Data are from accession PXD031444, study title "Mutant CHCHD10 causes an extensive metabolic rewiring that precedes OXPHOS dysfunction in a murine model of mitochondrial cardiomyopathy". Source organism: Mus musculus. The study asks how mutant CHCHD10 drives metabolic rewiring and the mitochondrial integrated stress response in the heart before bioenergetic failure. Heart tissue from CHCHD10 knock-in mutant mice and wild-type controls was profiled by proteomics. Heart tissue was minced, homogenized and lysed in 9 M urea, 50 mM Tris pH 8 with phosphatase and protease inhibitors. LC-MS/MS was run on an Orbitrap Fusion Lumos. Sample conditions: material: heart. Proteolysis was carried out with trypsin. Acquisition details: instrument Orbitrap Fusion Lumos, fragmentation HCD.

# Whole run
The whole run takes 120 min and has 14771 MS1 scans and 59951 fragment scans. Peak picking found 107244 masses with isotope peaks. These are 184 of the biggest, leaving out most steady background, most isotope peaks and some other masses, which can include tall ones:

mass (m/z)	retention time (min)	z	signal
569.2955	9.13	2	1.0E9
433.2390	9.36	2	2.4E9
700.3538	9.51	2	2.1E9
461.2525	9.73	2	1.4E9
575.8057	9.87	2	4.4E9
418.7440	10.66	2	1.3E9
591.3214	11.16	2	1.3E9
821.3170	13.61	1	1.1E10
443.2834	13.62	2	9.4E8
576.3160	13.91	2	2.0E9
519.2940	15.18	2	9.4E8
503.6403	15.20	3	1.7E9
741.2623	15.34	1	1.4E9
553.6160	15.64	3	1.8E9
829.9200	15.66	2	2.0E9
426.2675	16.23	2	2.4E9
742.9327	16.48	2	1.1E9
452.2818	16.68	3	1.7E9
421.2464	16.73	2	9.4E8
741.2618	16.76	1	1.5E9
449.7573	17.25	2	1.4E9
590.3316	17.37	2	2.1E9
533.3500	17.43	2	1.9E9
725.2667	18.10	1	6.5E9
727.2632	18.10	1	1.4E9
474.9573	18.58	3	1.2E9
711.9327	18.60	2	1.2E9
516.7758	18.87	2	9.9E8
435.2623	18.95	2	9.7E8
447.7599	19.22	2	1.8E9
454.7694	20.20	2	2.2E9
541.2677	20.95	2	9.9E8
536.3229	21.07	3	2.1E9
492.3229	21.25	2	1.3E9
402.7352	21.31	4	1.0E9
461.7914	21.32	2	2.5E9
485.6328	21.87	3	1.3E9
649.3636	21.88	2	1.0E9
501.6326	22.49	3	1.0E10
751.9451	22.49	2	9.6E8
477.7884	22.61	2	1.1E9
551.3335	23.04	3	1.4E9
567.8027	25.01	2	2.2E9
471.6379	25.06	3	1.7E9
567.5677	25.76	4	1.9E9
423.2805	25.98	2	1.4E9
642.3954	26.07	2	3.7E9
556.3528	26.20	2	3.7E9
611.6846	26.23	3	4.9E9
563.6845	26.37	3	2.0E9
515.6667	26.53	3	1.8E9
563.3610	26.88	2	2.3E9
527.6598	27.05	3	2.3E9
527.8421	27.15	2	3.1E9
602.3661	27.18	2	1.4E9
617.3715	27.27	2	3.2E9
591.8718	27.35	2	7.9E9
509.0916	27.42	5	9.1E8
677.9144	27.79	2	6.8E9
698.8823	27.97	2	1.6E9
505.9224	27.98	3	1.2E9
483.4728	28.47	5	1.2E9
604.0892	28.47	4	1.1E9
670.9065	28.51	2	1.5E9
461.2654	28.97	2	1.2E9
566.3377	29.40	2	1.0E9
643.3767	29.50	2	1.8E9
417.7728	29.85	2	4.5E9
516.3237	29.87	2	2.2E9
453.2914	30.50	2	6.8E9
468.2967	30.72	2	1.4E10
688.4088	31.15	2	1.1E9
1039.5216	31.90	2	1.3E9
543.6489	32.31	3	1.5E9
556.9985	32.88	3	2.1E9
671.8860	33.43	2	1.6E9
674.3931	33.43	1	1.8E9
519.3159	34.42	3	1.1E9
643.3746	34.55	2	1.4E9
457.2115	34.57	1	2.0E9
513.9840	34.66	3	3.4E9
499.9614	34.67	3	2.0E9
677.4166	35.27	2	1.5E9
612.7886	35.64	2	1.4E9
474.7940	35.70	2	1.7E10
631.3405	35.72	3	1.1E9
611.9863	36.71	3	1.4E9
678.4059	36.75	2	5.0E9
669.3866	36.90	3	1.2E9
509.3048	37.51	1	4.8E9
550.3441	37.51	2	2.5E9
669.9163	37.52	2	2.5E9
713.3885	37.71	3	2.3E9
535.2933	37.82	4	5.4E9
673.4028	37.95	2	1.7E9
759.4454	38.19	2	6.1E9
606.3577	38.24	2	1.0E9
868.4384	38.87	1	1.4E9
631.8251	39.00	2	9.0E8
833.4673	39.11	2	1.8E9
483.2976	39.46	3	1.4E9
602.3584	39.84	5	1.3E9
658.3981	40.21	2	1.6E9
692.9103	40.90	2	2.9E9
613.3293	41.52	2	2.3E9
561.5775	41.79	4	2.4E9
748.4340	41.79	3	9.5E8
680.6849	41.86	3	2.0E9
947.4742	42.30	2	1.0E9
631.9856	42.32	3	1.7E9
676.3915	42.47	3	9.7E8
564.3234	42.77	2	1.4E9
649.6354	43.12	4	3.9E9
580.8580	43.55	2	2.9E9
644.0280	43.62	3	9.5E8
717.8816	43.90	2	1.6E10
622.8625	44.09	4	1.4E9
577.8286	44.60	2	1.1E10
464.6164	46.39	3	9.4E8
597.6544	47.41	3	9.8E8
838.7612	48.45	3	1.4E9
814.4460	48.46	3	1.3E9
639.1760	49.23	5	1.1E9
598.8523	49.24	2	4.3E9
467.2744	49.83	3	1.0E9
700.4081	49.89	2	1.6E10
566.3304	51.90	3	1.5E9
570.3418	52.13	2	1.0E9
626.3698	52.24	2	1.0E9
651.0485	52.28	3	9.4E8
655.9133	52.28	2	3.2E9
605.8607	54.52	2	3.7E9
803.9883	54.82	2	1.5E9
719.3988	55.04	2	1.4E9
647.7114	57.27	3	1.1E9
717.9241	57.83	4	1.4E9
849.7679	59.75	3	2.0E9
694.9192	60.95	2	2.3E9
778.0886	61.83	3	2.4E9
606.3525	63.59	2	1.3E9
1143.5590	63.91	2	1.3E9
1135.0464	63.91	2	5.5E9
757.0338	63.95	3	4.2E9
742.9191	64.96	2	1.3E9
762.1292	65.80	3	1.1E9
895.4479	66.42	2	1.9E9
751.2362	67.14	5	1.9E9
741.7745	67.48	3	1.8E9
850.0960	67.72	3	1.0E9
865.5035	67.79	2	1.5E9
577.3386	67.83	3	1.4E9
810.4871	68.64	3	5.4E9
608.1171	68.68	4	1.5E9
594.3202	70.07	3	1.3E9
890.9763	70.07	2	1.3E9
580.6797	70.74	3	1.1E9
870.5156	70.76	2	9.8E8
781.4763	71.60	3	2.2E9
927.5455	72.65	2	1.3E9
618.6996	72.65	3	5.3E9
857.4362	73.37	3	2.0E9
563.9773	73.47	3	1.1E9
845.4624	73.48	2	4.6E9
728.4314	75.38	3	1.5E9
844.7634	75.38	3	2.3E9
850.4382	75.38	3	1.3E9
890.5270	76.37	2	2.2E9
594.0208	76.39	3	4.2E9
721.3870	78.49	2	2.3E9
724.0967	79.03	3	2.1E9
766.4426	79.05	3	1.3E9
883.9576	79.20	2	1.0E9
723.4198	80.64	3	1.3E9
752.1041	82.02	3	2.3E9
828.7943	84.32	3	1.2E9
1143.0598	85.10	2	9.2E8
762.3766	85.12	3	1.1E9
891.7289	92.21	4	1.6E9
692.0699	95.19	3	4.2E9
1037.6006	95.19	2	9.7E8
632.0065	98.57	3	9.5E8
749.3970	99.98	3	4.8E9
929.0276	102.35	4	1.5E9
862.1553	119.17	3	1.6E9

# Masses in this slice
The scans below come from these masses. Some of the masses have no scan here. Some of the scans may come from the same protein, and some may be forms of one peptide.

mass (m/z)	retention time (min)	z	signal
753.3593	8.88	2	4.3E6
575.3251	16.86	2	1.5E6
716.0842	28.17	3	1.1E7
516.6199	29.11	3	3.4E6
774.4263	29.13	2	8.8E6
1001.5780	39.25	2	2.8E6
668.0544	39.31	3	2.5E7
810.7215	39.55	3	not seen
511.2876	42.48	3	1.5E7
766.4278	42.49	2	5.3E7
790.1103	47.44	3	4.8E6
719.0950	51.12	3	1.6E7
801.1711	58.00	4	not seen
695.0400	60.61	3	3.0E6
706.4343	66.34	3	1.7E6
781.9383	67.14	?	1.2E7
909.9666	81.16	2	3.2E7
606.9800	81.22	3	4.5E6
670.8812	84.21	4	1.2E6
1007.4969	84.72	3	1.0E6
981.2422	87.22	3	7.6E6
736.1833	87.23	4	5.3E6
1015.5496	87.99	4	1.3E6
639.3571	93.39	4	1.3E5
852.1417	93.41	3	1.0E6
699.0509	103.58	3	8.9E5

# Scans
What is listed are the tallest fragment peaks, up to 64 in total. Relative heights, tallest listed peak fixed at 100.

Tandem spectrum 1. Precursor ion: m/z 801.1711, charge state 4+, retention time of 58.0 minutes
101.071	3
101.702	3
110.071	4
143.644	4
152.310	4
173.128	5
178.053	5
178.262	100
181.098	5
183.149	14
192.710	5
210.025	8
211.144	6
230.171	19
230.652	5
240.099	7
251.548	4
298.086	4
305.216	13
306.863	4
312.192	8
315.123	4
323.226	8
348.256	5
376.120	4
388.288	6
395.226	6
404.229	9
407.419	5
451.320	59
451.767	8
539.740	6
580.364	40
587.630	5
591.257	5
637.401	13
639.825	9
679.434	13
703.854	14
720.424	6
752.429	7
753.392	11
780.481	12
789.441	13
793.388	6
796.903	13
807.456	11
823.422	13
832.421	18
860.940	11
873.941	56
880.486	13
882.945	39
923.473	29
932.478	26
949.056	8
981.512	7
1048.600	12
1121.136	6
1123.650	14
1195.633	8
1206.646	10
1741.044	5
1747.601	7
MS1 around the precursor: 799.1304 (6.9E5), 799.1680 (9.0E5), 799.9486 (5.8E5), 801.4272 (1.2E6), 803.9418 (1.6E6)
Possible identities: no confident match

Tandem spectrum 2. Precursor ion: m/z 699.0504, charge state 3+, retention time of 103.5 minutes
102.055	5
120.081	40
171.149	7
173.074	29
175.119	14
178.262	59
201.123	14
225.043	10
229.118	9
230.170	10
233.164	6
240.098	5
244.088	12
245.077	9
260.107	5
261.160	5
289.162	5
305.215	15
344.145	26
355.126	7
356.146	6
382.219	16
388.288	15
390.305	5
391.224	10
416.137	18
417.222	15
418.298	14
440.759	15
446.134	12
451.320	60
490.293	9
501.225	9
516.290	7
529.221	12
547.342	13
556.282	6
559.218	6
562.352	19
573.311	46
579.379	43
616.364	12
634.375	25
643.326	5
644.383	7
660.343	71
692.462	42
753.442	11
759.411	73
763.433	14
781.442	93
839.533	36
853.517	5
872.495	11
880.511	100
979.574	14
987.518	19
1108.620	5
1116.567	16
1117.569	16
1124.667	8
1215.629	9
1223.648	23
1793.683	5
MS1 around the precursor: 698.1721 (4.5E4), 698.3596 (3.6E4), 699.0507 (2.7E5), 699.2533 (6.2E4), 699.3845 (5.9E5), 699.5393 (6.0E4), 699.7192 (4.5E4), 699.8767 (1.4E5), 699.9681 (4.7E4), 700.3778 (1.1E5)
Possible identities:
1) (+304.21)-IESFVVEDIVSGVQNR - confident
From: Antiviral innate immune response receptor RIG-I (Rigi, Q6Q899)
Ion assignments:
102.055 → immonium E
120.081 → immonium F
175.119 → y1
201.123 → internal VE-CO
229.118 → internal VE
245.077 → internal ED
289.162 → y2
305.215 → whole tag
344.145 → internal VED
390.305 → a1
417.222 → y3
418.298 → b1
516.290 → y4
547.342 → b2
556.282 → y5-NH3
573.311 → y5
616.364 → b3-H2O
634.375 → b3
660.343 → y6
753.442 → a4
759.411 → y7
763.433 → b4-H2O
781.442 → b4
872.495 → y8
880.511 → b5
979.574 → b6
987.518 → y9
1108.620 → b7
1116.567 → y10
1117.569 → y10 isotope
1215.629 → y11
1223.648 → b8

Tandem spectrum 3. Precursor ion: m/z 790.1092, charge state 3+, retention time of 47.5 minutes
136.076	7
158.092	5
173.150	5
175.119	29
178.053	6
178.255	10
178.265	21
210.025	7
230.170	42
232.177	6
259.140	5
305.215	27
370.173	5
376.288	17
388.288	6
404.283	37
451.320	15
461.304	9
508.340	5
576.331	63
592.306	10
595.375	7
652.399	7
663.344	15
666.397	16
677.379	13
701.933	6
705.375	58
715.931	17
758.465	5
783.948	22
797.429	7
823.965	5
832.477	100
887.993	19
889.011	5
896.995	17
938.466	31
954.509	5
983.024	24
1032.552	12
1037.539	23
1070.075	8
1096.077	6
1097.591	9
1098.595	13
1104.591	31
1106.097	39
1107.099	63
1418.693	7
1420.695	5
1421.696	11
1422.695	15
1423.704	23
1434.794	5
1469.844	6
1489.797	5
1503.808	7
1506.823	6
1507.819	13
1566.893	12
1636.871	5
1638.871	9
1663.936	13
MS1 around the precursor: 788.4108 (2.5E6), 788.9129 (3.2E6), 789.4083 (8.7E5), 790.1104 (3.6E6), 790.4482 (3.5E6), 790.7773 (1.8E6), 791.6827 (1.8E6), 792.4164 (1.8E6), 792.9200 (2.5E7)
Possible identities:
1) (+304.21)-VGDEPPK(+304.21)VFQASTQTR - confident
From: Myeloid leukemia factor 1 (Mlf1, Q9QWV4)
Ion assignments:
158.092 → y1-NH3
175.119 → y1
259.140 → y2-NH3
305.215 → whole tag
376.288 → a1
404.283 → b1
461.304 → b2
576.331 → b3
592.306 → y5
663.344 → y6
666.397 → b7++
677.379 → a4
705.375 → b4
715.931 → b8++
783.948 → y11++
823.965 → y12-NH3++
832.477 → y12++
887.993 → y13-H2O++
889.011 → b11++
896.995 → y13++
938.466 → y8
954.509 → y14++
983.024 → y15++
1037.539 → y9
1097.591 → b15++
1469.844 → y10
1566.893 → y11
1663.936 → y12

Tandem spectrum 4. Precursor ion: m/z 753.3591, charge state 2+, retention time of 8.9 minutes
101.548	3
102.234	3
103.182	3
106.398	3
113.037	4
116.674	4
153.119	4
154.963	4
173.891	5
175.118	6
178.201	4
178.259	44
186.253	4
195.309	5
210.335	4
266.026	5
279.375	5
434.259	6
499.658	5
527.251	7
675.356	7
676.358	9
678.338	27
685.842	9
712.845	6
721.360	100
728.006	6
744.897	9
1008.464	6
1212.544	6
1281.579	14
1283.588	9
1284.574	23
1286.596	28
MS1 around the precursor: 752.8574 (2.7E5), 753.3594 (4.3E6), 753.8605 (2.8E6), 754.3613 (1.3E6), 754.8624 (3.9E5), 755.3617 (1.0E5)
Possible identities: none found

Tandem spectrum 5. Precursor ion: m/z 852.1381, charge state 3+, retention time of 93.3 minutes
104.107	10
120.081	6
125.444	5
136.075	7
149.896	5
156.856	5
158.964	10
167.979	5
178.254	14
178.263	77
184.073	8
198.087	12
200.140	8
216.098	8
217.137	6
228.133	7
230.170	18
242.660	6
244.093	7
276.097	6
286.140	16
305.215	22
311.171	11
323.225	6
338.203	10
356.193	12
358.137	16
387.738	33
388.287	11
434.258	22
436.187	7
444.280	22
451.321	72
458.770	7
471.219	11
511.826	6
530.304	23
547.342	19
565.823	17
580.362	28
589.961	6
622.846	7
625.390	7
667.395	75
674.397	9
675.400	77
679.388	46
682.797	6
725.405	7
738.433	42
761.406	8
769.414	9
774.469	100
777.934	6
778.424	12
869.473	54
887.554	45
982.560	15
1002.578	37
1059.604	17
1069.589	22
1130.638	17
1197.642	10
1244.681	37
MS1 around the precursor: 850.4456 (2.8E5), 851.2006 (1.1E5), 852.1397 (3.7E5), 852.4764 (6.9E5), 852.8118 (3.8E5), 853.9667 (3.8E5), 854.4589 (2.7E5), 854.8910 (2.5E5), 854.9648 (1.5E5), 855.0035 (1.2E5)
Possible identities:
1) (+304.21)-ELQVLDGANIQSIMASEK(+304.21) - confident
From: Exocyst complex component 1 (Exoc1, Q8R3S6)
Ion assignments:
198.087 → internal QS-H2O
200.140 → internal QV-CO
216.098 → internal QS
228.133 → internal QV
244.093 → internal DGA
286.140 → internal LDG
305.215 → whole tag
356.193 → internal NIQ
358.137 → internal DGAN
434.258 → b1
451.321 → y1
547.342 → b2
580.362 → y2
667.395 → y3
675.400 → b3
738.433 → y4
774.469 → b4
869.473 → y5
887.554 → b5
982.560 → y6
1002.578 → b6
1059.604 → b7
1069.589 → y7
1130.638 → b8
1197.642 → y8
1244.681 → b9

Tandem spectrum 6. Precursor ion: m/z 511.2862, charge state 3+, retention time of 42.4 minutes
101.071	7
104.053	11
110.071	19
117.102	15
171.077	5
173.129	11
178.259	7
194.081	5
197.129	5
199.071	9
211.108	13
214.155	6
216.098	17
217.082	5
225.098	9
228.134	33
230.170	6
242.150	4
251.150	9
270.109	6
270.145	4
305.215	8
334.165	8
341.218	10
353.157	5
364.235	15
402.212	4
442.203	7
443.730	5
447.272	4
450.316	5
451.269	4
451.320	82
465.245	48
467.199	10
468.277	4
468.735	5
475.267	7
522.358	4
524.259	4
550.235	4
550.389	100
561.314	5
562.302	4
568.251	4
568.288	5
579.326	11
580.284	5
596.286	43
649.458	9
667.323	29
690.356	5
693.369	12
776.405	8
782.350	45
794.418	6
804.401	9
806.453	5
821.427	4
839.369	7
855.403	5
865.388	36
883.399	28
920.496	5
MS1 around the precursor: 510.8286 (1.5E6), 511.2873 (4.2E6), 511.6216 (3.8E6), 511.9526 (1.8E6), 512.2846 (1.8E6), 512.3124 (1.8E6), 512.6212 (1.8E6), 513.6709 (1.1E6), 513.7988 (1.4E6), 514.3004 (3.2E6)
Possible identities:
1) (+304.21)-C(+57.02)MADTVVK(+304.21) - confident
From: MICOS complex subunit Mic10 (Micos10, Q7TNS2)
Ion assignments:
104.053 → immonium M
199.071 → internal DT-H2O
217.082 → internal DT
305.215 → whole tag
451.320 → y1
465.245 → b1
550.389 → y2
568.288 → a2
596.286 → b2
649.458 → y3
667.323 → b3
782.350 → b4
855.403 → a5
865.388 → b5-H2O
883.399 → b5

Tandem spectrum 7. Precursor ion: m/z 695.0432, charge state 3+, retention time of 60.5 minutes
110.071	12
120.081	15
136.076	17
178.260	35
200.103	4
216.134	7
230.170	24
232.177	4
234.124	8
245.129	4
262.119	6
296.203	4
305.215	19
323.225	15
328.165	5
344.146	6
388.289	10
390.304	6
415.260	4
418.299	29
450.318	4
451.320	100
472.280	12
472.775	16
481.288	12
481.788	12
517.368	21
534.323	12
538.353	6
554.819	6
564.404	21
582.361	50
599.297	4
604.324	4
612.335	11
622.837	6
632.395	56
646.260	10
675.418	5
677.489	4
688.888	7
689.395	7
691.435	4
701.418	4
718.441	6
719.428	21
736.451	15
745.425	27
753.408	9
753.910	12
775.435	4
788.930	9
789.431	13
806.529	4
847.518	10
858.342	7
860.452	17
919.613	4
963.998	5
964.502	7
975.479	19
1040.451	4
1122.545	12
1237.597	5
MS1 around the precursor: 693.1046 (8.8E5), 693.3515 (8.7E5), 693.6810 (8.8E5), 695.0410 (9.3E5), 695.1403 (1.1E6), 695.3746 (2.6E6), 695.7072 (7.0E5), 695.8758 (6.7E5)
Possible identities:
1) LVDSK(+304.21)NFDDYMK(+304.21) - confident
From: Fatty acid-binding protein, heart (Fabp3, P11404)
Ion assignments:
120.081 → immonium F
136.076 → immonium Y
305.215 → whole tag
415.260 → b5-H2O++
451.320 → y1
472.280 → b6-H2O++
472.775 → b6-NH3++
481.288 → b6++
481.788 → b6++ isotope
554.819 → b7++
582.361 → y2
612.335 → b8++
745.425 → y3
847.518 → b5
860.452 → y4
975.479 → y5
1122.545 → y6

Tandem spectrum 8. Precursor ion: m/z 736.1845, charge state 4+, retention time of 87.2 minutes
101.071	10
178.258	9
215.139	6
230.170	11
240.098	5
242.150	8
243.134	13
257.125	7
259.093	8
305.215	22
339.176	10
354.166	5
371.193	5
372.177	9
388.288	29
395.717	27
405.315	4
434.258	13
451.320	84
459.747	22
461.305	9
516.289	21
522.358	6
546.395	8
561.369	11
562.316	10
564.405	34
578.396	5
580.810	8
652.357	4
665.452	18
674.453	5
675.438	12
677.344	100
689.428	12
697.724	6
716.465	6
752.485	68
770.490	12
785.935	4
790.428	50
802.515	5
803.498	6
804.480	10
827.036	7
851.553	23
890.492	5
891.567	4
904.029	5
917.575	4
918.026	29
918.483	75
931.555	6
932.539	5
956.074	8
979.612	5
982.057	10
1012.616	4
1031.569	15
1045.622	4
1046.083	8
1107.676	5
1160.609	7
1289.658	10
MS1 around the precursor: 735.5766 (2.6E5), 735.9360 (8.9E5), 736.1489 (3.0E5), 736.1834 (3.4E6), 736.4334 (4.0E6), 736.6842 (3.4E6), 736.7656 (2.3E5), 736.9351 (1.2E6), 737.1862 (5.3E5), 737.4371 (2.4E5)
Possible identities:
1) (+304.21)-EQDLQLEELK(+304.21)QQVSTLK(+304.21) - confident
From: General vesicular transport factor p115 (Uso1, Q9Z1Z0)
Ion assignments:
101.071 → immonium Q
215.139 → internal TL
242.150 → internal LQ
243.134 → internal LE
257.125 → internal QQ
259.093 → internal EE
305.215 → whole tag
354.166 → internal LEE-H2O
371.193 → internal QLE
372.177 → internal LEE
434.258 → b1
451.320 → y1
546.395 → y2-H2O
561.369 → internal K(+304.21)Q
562.316 → b2
564.405 → y2
665.452 → y3
674.453 → internal LK(+304.21)Q
675.438 → internal ELK(+304.21)
677.344 → b3
689.428 → internal K(+304.21)QQ
752.485 → y4
770.490 → y8++
790.428 → b4
802.515 → internal LK(+304.21)QQ
803.498 → internal ELK(+304.21)Q
804.480 → internal EELK(+304.21)
827.036 → y9++
851.553 → y5
890.492 → a5
918.026 → b10++
918.483 → b5
956.074 → y11++
979.612 → y6
982.057 → b11++
1012.616 → y12++
1031.569 → b6
1046.083 → b12++
1107.676 → y7
1160.609 → b7
1289.658 → b8

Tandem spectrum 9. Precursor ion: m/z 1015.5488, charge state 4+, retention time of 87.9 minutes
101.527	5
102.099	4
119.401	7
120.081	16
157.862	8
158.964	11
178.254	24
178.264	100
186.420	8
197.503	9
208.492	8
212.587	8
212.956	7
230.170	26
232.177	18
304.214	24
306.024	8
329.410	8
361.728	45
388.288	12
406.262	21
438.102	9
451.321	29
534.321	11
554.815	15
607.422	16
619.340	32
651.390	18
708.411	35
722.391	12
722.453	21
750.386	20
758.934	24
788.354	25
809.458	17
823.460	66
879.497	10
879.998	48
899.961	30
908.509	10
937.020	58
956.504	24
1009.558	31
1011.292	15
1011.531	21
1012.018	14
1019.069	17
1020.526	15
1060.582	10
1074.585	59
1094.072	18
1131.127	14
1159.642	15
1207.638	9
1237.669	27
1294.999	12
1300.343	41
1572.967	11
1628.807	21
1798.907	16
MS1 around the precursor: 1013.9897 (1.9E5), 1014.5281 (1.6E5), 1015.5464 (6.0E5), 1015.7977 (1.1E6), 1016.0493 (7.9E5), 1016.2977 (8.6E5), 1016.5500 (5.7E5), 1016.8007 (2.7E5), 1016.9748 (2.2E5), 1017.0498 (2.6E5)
Possible identities:
1) (+304.21)-TQSTFK(+304.21)NTEINFQLGIEFDEVTADDRK(+304.21) - confident
From: Fatty acid-binding protein, heart (Fabp3, P11404)
Ion assignments:
120.081 → immonium F
304.214 → y2++
361.728 → y3++
406.262 → b1
451.321 → y1
534.321 → b2
554.815 → y7++
607.422 → y2
619.340 → y8++
651.390 → b6++
708.411 → b7++
722.453 → y3
750.386 → y10++
758.934 → b8++
823.460 → b9++
879.998 → b10++
899.961 → y13++
908.509 → y5
937.020 → b11++
956.504 → y14++
1009.558 → y6
1011.292 → prec-NH3++++
1011.531 → y15-H2O++
1012.018 → y15-NH3++
1020.526 → y15++
1074.585 → b13++
1094.072 → y16++
1131.127 → b14++
1159.642 → b15++
1207.638 → y18++
1237.669 → y8
1628.807 → y11
1798.907 → y13

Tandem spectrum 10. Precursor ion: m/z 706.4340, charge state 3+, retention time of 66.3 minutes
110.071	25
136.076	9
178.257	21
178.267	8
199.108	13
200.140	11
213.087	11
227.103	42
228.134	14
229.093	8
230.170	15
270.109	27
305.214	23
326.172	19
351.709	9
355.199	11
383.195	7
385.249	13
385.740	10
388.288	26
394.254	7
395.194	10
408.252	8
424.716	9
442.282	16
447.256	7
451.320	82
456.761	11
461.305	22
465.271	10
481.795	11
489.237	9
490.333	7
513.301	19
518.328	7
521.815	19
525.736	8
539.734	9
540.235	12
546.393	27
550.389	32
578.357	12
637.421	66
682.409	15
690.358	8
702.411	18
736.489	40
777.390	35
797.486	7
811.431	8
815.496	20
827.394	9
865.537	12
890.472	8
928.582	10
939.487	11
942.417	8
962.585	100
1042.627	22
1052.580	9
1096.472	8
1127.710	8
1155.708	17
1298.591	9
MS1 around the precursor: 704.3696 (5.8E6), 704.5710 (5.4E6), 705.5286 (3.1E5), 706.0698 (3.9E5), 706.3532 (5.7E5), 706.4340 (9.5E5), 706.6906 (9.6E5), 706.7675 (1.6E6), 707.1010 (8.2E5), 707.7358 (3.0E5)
Possible identities: no peptide assigned

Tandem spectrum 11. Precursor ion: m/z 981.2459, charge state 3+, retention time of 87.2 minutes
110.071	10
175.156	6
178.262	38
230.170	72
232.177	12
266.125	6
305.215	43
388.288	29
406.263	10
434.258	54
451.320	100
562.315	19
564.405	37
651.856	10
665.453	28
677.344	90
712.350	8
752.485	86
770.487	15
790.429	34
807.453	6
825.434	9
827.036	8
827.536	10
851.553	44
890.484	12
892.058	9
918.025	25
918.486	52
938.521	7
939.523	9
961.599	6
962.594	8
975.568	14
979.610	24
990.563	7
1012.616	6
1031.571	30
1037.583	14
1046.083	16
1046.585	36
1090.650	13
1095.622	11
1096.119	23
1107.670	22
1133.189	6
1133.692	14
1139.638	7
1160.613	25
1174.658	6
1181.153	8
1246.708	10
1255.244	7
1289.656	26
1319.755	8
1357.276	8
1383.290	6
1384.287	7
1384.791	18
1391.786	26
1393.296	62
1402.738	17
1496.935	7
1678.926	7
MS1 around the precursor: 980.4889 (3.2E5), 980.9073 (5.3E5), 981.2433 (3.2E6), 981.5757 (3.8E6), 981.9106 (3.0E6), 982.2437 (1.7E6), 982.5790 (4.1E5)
The same neutral mass as scan 8, in a different charge state and at about the same time. Shared peaks include that scan's y3, y4, y5, y6, y7, y8++, y9++ and y12++.
Possible identities:
1) (+304.21)-EQDLQLEELK(+304.21)QQVSTLK(+304.21) - probable
From: General vesicular transport factor p115 (Uso1, Q9Z1Z0)
Ion assignments:
305.215 → whole tag
406.263 → a1
434.258 → b1
451.320 → y1
562.315 → b2
564.405 → y2
665.453 → y3
677.344 → b3
752.485 → y4
770.487 → y8++
790.429 → b4
827.036 → y9++
827.536 → y9++ isotope
851.553 → y5
918.025 → b10++
918.486 → b5
961.599 → y6-H2O
962.594 → y6-NH3
975.568 → prec-NH3+++
979.610 → y6
1012.616 → y12++
1031.571 → b6
1046.083 → b12++
1046.585 → b12++ isotope
1090.650 → y7-NH3
1095.622 → b13++
1096.119 → b13++ isotope
1107.670 → y7
1133.189 → y14++
1133.692 → y14++ isotope
1160.613 → b7
1181.153 → b15-NH3++
1289.656 → b8
1402.738 → b9
Looks chimeric with: (+304.21)-EYDLIVHQLATYPDVNNSIK(+304.21), 3+, precursor 980.87. Ions: b3 712.350, b4 825.434, b5 938.521, b6 1037.583

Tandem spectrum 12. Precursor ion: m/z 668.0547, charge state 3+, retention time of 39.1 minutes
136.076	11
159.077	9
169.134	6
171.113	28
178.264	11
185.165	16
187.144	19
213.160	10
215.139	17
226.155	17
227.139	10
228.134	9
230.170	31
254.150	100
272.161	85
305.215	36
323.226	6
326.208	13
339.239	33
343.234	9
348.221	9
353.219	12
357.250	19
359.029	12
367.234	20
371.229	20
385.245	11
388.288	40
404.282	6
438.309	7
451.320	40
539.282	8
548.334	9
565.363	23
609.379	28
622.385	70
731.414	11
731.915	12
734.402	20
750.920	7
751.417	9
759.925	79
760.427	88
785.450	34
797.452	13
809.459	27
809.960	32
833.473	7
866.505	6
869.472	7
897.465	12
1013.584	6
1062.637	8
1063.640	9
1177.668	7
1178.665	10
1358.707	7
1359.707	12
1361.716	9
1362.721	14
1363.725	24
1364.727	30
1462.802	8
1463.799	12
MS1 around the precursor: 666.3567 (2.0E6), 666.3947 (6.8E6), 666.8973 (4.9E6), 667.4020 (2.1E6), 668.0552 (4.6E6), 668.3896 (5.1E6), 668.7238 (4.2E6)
Possible identities:
1) IGTLVGEDK(+304.21)YGNK(+304.21) - confident
From: NADH dehydrogenase [ubiquinone] 1 alpha subcomplex subunit 12 (Ndufa12, Q7TMF3)
Ion assignments:
136.076 → immonium Y
159.077 → internal GT
171.113 → b2
185.165 → internal LV-CO
187.144 → internal TL-CO
213.160 → internal LV
215.139 → internal TL
254.150 → b3-H2O
272.161 → b3
305.215 → whole tag
357.250 → a4
367.234 → b4-H2O
371.229 → internal GTLV
385.245 → b4
451.320 → y1
548.334 → y2-NH3
565.363 → y2
609.379 → y5++
622.385 → y3
731.414 → y7++
731.915 → y7++ isotope
734.402 → internal GEDK(+304.21)
750.920 → y8-H2O++
751.417 → y8-NH3++
759.925 → y8++
760.427 → y8++ isotope
785.450 → y4
809.459 → y9++
809.960 → y9++ isotope

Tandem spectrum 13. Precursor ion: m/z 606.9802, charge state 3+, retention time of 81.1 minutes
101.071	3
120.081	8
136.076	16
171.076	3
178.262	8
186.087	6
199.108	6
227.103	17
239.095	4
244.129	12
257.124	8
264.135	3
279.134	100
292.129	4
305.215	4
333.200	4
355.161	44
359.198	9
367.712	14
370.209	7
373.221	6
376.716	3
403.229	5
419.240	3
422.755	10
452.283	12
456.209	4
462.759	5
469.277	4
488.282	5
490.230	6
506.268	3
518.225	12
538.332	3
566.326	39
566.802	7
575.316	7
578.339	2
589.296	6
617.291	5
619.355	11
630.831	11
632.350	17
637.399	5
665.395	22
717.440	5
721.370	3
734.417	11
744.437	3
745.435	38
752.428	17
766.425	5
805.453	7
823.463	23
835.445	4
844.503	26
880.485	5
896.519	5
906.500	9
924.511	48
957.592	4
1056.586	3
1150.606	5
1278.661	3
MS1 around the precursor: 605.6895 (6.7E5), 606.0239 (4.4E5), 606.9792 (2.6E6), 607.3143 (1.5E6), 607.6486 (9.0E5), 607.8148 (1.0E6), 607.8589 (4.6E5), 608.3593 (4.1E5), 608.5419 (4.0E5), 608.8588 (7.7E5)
Possible identities:
1) (+304.21)-FNVSATPEQYVPY - confident
From: NADH dehydrogenase [ubiquinone] 1 alpha subcomplex subunit 12 (Ndufa12, Q7TMF3)
Ion assignments:
101.071 → immonium Q
120.081 → immonium F
136.076 → immonium Y
199.108 → internal TP
227.103 → internal PE
264.135 → internal QY-CO
279.134 → y2
292.129 → internal QY
305.215 → whole tag
355.161 → internal PEQ
452.283 → b1
456.209 → internal TPEQ
518.225 → internal PEQY
538.332 → a2
566.326 → b2
617.291 → internal PEQYV
637.399 → a3
665.395 → b3
734.417 → b4-H2O
752.428 → b4
805.453 → b5-H2O
823.463 → b5
896.519 → a6
906.500 → b6-H2O
924.511 → b6
1150.606 → b8
1278.661 → b9

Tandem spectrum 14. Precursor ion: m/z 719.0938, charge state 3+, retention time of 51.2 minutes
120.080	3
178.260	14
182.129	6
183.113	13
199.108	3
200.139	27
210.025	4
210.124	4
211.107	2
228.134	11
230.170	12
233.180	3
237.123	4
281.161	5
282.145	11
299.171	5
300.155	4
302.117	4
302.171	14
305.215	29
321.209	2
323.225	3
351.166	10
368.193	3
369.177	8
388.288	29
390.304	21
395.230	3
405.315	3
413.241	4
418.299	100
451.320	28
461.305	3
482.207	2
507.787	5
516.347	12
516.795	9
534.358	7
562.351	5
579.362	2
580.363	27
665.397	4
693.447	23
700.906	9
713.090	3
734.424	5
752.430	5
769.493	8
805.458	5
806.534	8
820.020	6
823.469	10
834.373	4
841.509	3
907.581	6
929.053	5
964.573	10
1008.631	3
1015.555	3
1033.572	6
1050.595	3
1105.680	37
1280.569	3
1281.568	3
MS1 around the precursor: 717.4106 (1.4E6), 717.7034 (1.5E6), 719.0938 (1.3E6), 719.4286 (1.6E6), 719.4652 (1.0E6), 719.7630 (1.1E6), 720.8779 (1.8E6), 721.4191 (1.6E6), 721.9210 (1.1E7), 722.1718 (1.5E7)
Possible identities:
1) QVASMTK(+304.21)PTTIIEK(+304.21) - confident
From: Fatty acid-binding protein, heart (Fabp3, P11404)
Ion assignments:
199.108 → internal PT
200.139 → a2
210.124 → b2-H2O
211.107 → b2-NH3
228.134 → b2
281.161 → b3-H2O
282.145 → b3-NH3
299.171 → b3
300.155 → internal PTT
305.215 → whole tag
368.193 → b4-H2O
369.177 → b4-NH3
413.241 → internal PTTI
451.320 → y1
516.347 → internal TK(+304.21)-H2O
516.795 → b7-H2O++
534.358 → internal TK(+304.21)
562.351 → y2-H2O
580.363 → y2
665.397 → internal MTK(+304.21)
693.447 → y3
713.090 → prec-H2O+++
752.430 → internal SMTK(+304.21)
769.493 → y8++
806.534 → y4
820.020 → y9++
907.581 → y5
929.053 → y11++
964.573 → y12++
1008.631 → y6
1033.572 → b7-NH3
1050.595 → b7
1105.680 → y7

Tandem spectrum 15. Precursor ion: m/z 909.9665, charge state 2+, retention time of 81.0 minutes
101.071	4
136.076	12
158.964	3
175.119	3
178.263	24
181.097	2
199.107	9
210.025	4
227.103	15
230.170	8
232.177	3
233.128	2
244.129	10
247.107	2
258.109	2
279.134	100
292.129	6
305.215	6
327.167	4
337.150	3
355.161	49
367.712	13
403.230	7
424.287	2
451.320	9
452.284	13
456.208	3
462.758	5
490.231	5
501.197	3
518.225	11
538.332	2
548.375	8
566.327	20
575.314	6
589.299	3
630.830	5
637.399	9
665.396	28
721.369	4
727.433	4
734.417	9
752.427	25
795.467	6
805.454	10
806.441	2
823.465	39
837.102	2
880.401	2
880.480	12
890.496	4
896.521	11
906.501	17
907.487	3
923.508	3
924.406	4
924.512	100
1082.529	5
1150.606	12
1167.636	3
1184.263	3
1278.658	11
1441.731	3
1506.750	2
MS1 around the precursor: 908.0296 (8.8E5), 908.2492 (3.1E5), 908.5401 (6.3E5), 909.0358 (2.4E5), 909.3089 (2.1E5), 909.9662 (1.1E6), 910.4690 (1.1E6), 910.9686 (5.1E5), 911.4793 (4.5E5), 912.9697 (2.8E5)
Same neutral mass as scan 13, at another charge and at about the same time. Recurring here: that scan's b2, b3, b4, b5, b6, b8, b9 and y2.
Possible identities:
1) (+304.21)-FNVSATPEQYVPY - confident
From: NADH dehydrogenase [ubiquinone] 1 alpha subcomplex subunit 12 (Ndufa12, Q7TMF3)
Ion assignments:
101.071 → immonium Q
136.076 → immonium Y
181.097 → internal TP-H2O
199.107 → internal TP
227.103 → internal PE
258.109 → internal EQ
279.134 → y2
292.129 → internal QY
305.215 → whole tag
337.150 → internal PEQ-H2O
355.161 → internal PEQ
424.287 → a1
452.284 → b1
456.208 → internal TPEQ
518.225 → internal PEQY
538.332 → a2
566.327 → b2
637.399 → a3
665.396 → b3
734.417 → b4-H2O
752.427 → b4
795.467 → a5
805.454 → b5-H2O
806.441 → b5-NH3
823.465 → b5
896.521 → a6
906.501 → b6-H2O
907.487 → b6-NH3
924.512 → b6
1150.606 → b8
1278.658 → b9
1441.731 → b10

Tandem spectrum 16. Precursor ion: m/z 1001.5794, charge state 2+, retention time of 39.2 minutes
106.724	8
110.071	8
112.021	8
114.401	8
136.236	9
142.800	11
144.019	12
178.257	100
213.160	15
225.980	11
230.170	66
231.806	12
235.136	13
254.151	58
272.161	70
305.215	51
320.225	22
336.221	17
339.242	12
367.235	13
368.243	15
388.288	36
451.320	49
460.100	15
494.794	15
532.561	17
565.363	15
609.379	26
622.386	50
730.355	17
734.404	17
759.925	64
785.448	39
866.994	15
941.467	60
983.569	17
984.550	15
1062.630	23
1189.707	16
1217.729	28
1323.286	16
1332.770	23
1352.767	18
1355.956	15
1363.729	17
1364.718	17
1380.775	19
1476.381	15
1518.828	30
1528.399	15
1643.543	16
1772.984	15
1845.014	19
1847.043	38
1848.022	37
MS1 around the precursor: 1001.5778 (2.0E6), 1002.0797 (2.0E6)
Same neutral mass as scan 12, in a different charge state and at about the same time. Shared peaks include that scan's b3, y1, y2, y3, y4 and y8++.
Possible identities:
1) IGTLVGEDK(+304.21)YGNK(+304.21) - confident
From: NADH dehydrogenase [ubiquinone] 1 alpha subcomplex subunit 12 (Ndufa12, Q7TMF3)
Ion assignments:
254.151 → b3-H2O
272.161 → b3
305.215 → whole tag
367.235 → b4-H2O
451.320 → y1
565.363 → y2
622.386 → y3
734.404 → internal GEDK(+304.21)
759.925 → y8++
785.448 → y4
1332.770 → y6
1352.767 → a10
1380.775 → b10

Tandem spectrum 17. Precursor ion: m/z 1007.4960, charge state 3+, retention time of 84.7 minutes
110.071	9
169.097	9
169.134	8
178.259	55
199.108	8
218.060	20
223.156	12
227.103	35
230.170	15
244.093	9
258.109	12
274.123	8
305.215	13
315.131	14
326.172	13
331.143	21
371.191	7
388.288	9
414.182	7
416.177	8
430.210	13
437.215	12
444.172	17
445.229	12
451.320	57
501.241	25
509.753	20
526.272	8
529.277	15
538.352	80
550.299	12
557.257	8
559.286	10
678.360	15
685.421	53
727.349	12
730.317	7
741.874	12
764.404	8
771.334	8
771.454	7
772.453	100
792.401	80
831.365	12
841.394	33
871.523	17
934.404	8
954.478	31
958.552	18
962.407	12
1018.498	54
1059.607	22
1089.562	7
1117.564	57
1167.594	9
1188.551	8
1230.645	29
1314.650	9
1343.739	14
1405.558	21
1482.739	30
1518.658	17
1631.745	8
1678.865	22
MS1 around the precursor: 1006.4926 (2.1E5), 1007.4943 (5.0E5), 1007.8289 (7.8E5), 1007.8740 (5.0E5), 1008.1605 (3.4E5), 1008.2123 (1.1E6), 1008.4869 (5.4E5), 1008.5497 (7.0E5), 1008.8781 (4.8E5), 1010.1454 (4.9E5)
Possible identities:
1) ADQELMTYSHDNIIC(+57.02)GITSVSFSK(+304.21) - confident
From: Guanine nucleotide-binding protein G(I)/G(S)/G(T) subunit beta-1 (Gnb1, P62874)
Ion assignments:
110.071 → immonium H
305.215 → whole tag
315.131 → b3
331.143 → internal IC(+57.02)G
371.191 → internal QEL
416.177 → a4
444.172 → b4
451.320 → y1
538.352 → y2
557.257 → b5
685.421 → y3
771.334 → b7-H2O
772.453 → y4
871.523 → y5
934.404 → b8-H2O
958.552 → y6
1059.607 → y7
1405.558 → b12
1518.658 → b13
1631.745 → b14

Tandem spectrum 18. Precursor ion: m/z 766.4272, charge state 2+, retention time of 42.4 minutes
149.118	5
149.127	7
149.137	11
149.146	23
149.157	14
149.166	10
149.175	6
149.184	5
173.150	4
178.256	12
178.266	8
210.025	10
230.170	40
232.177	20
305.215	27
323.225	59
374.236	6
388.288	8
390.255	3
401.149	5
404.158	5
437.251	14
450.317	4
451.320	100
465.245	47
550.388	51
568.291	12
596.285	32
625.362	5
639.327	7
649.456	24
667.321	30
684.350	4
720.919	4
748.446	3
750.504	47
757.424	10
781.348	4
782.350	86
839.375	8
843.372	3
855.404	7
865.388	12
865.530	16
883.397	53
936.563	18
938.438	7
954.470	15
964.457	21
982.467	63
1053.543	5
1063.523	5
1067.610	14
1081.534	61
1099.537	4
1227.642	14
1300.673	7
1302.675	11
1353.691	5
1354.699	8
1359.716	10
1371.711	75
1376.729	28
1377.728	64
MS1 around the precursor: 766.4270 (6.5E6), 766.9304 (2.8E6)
Same neutral mass as scan 6, in a different charge state and at about the same time. Recurring here: scan 6's b1, b2, b3, b4, b5, y1, y2 and y3.
Possible identities:
1) (+304.21)-C(+57.02)MADTVVK(+304.21) - confident
From: MICOS complex subunit Mic10 (Micos10, Q7TNS2)
Ion assignments:
305.215 → whole tag
437.251 → a1
451.320 → y1
465.245 → b1
550.388 → y2
568.291 → a2
596.285 → b2
639.327 → a3
649.456 → y3
667.321 → b3
750.504 → y4
757.424 → prec-H2O++
782.350 → b4
855.404 → a5
865.388 → b5-H2O
865.530 → y5
883.397 → b5
936.563 → y6
954.470 → a6
964.457 → b6-H2O
982.467 → b6
1053.543 → a7
1063.523 → b7-H2O
1067.610 → y7
1081.534 → b7

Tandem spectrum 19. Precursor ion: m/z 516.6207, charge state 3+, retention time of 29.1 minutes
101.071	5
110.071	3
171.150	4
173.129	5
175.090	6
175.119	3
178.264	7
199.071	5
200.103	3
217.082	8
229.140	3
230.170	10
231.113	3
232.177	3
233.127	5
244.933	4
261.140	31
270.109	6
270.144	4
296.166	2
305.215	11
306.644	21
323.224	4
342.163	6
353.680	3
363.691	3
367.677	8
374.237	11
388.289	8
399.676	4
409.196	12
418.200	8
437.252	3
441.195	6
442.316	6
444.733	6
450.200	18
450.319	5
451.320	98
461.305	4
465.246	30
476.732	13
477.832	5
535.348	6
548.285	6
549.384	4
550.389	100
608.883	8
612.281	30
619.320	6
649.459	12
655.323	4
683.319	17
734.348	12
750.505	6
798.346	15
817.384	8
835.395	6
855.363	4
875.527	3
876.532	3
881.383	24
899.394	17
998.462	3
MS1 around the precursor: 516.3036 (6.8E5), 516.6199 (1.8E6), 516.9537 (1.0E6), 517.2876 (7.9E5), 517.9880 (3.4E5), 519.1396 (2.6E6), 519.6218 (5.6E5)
Relative to scan 18, this peptide measures about 16.00 Da heavier. Shared peaks include that scan's b1, y1, y2, y3 and y4. Shifted by that mass: scan 18's b2 to 612.281, b3 to 683.319, b4 to 798.346, b5 to 899.394, b6 to 998.462.
Possible identities:
1) (+304.21)-C(+57.02)M(+15.99)ADTVVK(+304.21) - confident
From: MICOS complex subunit Mic10 (Micos10, Q7TNS2)
Ion assignments:
199.071 → internal DT-H2O
217.082 → internal DT
305.215 → whole tag
437.252 → a1
451.320 → y1
465.246 → b1
548.285 → b2-CH4SO
550.389 → y2
612.281 → b2
619.320 → b3-CH4SO
649.459 → y3
655.323 → a3
683.319 → b3
734.348 → b4-CH4SO
750.505 → y4
798.346 → b4
835.395 → b5-CH4SO
881.383 → b5-H2O
899.394 → b5
998.462 → b6

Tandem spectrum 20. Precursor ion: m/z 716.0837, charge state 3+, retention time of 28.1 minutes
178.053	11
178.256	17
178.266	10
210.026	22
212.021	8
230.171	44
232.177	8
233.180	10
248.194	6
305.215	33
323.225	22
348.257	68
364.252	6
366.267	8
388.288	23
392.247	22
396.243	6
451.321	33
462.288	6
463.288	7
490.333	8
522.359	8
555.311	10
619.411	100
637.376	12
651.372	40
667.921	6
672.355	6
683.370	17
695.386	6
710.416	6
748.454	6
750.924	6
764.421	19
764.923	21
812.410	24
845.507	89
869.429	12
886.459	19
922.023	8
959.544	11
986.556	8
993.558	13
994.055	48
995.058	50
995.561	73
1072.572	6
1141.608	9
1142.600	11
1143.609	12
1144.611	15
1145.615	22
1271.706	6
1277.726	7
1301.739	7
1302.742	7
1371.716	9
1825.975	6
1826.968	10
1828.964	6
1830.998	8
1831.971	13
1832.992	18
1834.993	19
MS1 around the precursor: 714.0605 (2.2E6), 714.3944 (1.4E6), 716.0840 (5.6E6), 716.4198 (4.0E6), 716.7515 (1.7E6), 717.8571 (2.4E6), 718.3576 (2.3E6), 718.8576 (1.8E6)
Possible identities:
1) (+304.21)-SYQEGK(+304.21)PEPAK(+304.21) - confident
From: Succinate dehydrogenase assembly factor 4, mitochondrial (Sdhaf4, Q8BTE0)
Ion assignments:
305.215 → whole tag
364.252 → a1
392.247 → b1
451.321 → y1
522.359 → y2
555.311 → b2
619.411 → y3
651.372 → b6++
667.921 → y7++
683.370 → b3
748.454 → y4
764.421 → b8++
764.923 → b8++ isotope
812.410 → b4
845.507 → y5
869.429 → b5
1301.739 → b6
1302.742 → b6 isotope

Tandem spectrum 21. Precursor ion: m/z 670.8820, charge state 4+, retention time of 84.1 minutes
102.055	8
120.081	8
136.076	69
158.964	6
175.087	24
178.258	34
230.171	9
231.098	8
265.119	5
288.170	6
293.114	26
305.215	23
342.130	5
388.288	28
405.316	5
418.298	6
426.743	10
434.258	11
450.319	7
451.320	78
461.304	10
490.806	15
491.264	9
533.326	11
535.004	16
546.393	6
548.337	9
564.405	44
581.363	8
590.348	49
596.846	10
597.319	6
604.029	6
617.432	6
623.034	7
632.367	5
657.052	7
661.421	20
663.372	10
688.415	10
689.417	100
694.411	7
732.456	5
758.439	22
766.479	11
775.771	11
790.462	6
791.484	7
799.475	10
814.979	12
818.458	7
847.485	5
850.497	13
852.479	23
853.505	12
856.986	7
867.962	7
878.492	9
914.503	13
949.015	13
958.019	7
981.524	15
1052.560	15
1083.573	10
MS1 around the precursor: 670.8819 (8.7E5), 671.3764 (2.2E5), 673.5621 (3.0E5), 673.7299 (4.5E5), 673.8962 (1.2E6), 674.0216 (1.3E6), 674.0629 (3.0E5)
Possible identities: no confident match

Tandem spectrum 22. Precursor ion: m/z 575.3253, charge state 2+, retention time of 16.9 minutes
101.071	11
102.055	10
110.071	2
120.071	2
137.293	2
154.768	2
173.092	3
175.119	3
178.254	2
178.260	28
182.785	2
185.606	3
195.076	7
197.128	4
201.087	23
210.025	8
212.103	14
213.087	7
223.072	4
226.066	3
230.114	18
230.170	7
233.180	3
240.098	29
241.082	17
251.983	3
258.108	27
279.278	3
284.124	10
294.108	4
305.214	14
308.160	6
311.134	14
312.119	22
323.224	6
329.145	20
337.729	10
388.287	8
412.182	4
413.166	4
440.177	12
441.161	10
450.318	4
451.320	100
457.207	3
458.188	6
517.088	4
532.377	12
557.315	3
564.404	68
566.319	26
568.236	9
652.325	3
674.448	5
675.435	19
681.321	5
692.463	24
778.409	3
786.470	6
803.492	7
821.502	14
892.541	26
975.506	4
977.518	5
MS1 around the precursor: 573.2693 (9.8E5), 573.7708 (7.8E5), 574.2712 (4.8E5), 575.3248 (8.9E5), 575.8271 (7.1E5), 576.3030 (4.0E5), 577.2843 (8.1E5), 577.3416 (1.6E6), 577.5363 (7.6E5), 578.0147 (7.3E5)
Possible identities:
1) QEAEQLK(+304.21) - confident
From: Guanine nucleotide-binding protein G(I)/G(S)/G(T) subunit beta-1 (Gnb1, P62874) (or a close relative)
Ion assignments:
101.071 → a1
102.055 → immonium E
173.092 → internal EA-CO
201.087 → internal EA
230.114 → a2
240.098 → b2-H2O
241.082 → b2-NH3
258.108 → b2
305.214 → whole tag
311.134 → b3-H2O
312.119 → b3-NH3
329.145 → b3
440.177 → b4-H2O
441.161 → b4-NH3
451.320 → y1
458.188 → b4
564.404 → y2
566.319 → prec-H2O++
568.236 → b5-H2O
674.448 → y3-H2O
675.435 → y3-NH3
681.321 → b6-H2O
692.463 → y3
803.492 → y4-H2O
821.502 → y4
892.541 → y5

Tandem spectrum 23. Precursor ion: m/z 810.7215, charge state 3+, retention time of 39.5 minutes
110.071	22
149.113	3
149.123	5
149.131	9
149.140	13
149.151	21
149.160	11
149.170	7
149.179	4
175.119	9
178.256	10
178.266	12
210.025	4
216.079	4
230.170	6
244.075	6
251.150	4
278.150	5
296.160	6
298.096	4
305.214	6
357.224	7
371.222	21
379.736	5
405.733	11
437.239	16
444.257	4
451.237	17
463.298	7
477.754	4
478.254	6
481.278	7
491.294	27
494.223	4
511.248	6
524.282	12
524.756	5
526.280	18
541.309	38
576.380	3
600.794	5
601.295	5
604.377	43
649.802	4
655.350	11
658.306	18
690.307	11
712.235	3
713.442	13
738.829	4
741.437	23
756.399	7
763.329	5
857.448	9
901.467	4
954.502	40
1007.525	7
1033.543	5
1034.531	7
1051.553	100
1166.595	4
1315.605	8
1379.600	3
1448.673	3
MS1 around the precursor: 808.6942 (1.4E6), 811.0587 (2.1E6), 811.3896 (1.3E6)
Possible identities:
1) (+304.21)-WLHC(+57.02)M(+15.99)TDDPPTTNPPTAR - confident
From: NADH dehydrogenase [ubiquinone] 1 alpha subcomplex subunit 12 (Ndufa12, Q7TMF3)
Ion assignments:
110.071 → immonium H
175.119 → y1
251.150 → internal LH
278.150 → internal PPT-H2O
296.160 → internal PPT
298.096 → internal HC(+57.02)
305.214 → whole tag
371.222 → b3++
444.257 → y4
451.237 → b4++
463.298 → a1
477.754 → y9++
491.294 → b1
511.248 → internal PPTTN
524.282 → y5-NH3
524.756 → b5++
526.280 → y10++
541.309 → y5
576.380 → a2
604.377 → b2
655.350 → y6
690.307 → b8++
713.442 → a3
738.829 → b9++
741.437 → b3
756.399 → y7
857.448 → y8
901.467 → b4
954.502 → y9
1033.543 → y10-H2O
1034.531 → y10-NH3
1051.553 → y10
1315.605 → b8-CH4SO
1379.600 → b8

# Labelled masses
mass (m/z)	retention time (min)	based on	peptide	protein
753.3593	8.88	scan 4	unlabelled	-
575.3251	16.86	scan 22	QEAEQLK(+304.21)	Gnb1 (or a close relative)
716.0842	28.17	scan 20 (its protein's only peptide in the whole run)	(+304.21)-SYQEGK(+304.21)PEPAK(+304.21)	Sdhaf4 (rests on one peptide)
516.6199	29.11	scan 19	(+304.21)-C(+57.02)M(+15.99)ADTVVK(+304.21)	Micos10
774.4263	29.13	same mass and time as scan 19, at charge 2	(+304.21)-C(+57.02)M(+15.99)ADTVVK(+304.21)	Micos10
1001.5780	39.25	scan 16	IGTLVGEDK(+304.21)YGNK(+304.21)	Ndufa12
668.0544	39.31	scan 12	IGTLVGEDK(+304.21)YGNK(+304.21)	Ndufa12
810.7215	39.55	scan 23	(+304.21)-WLHC(+57.02)M(+15.99)TDDPPTTNPPTAR	Ndufa12
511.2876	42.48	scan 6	(+304.21)-C(+57.02)MADTVVK(+304.21)	Micos10
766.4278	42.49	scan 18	(+304.21)-C(+57.02)MADTVVK(+304.21)	Micos10
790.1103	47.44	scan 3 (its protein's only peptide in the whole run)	(+304.21)-VGDEPPK(+304.21)VFQASTQTR	Mlf1 (rests on one peptide)
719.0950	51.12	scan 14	QVASMTK(+304.21)PTTIIEK(+304.21)	Fabp3
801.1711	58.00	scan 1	unlabelled	-
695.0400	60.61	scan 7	LVDSK(+304.21)NFDDYMK(+304.21)	Fabp3
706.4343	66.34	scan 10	unlabelled	-
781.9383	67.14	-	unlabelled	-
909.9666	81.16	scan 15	(+304.21)-FNVSATPEQYVPY	Ndufa12
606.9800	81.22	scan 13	(+304.21)-FNVSATPEQYVPY	Ndufa12
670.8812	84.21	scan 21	unlabelled	-
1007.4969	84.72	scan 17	ADQELMTYSHDNIIC(+57.02)GITSVSFSK(+304.21)	Gnb1
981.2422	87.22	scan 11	(+304.21)-EQDLQLEELK(+304.21)QQVSTLK(+304.21)	Uso1
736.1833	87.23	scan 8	(+304.21)-EQDLQLEELK(+304.21)QQVSTLK(+304.21)	Uso1
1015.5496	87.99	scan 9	(+304.21)-TQSTFK(+304.21)NTEINFQLGIEFDEVTADDRK(+304.21)	Fabp3
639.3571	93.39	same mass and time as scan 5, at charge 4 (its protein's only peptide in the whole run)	(+304.21)-ELQVLDGANIQSIMASEK(+304.21)	Exoc1 (rests on one peptide)
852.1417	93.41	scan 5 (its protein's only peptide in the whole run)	(+304.21)-ELQVLDGANIQSIMASEK(+304.21)	Exoc1 (rests on one peptide)
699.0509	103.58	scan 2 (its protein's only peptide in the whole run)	(+304.21)-IESFVVEDIVSGVQNR	Rigi (rests on one peptide)

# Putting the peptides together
- Scans 7, 9 and 14: 3 peptides of Fatty acid-binding protein, heart (Fabp3, P11404). These scans cover residues 11-22, 32-45 and 54-80 of its 133 residues.
- Scans 12, 13, 15, 16 and 23: 3 peptides of NADH dehydrogenase [ubiquinone] 1 alpha subcomplex subunit 12 (Ndufa12, Q7TMF3). These scans cover residues 35-47, 89-106 and 115-127 of its 145 residues.
- Scans 17 and 22: 2 peptides of Guanine nucleotide-binding protein G(I)/G(S)/G(T) subunit beta-1 (Gnb1, P62874). These scans cover residues 9-15 and 257-280 of its 340 residues. 1 of the peptides could also come from a close relative.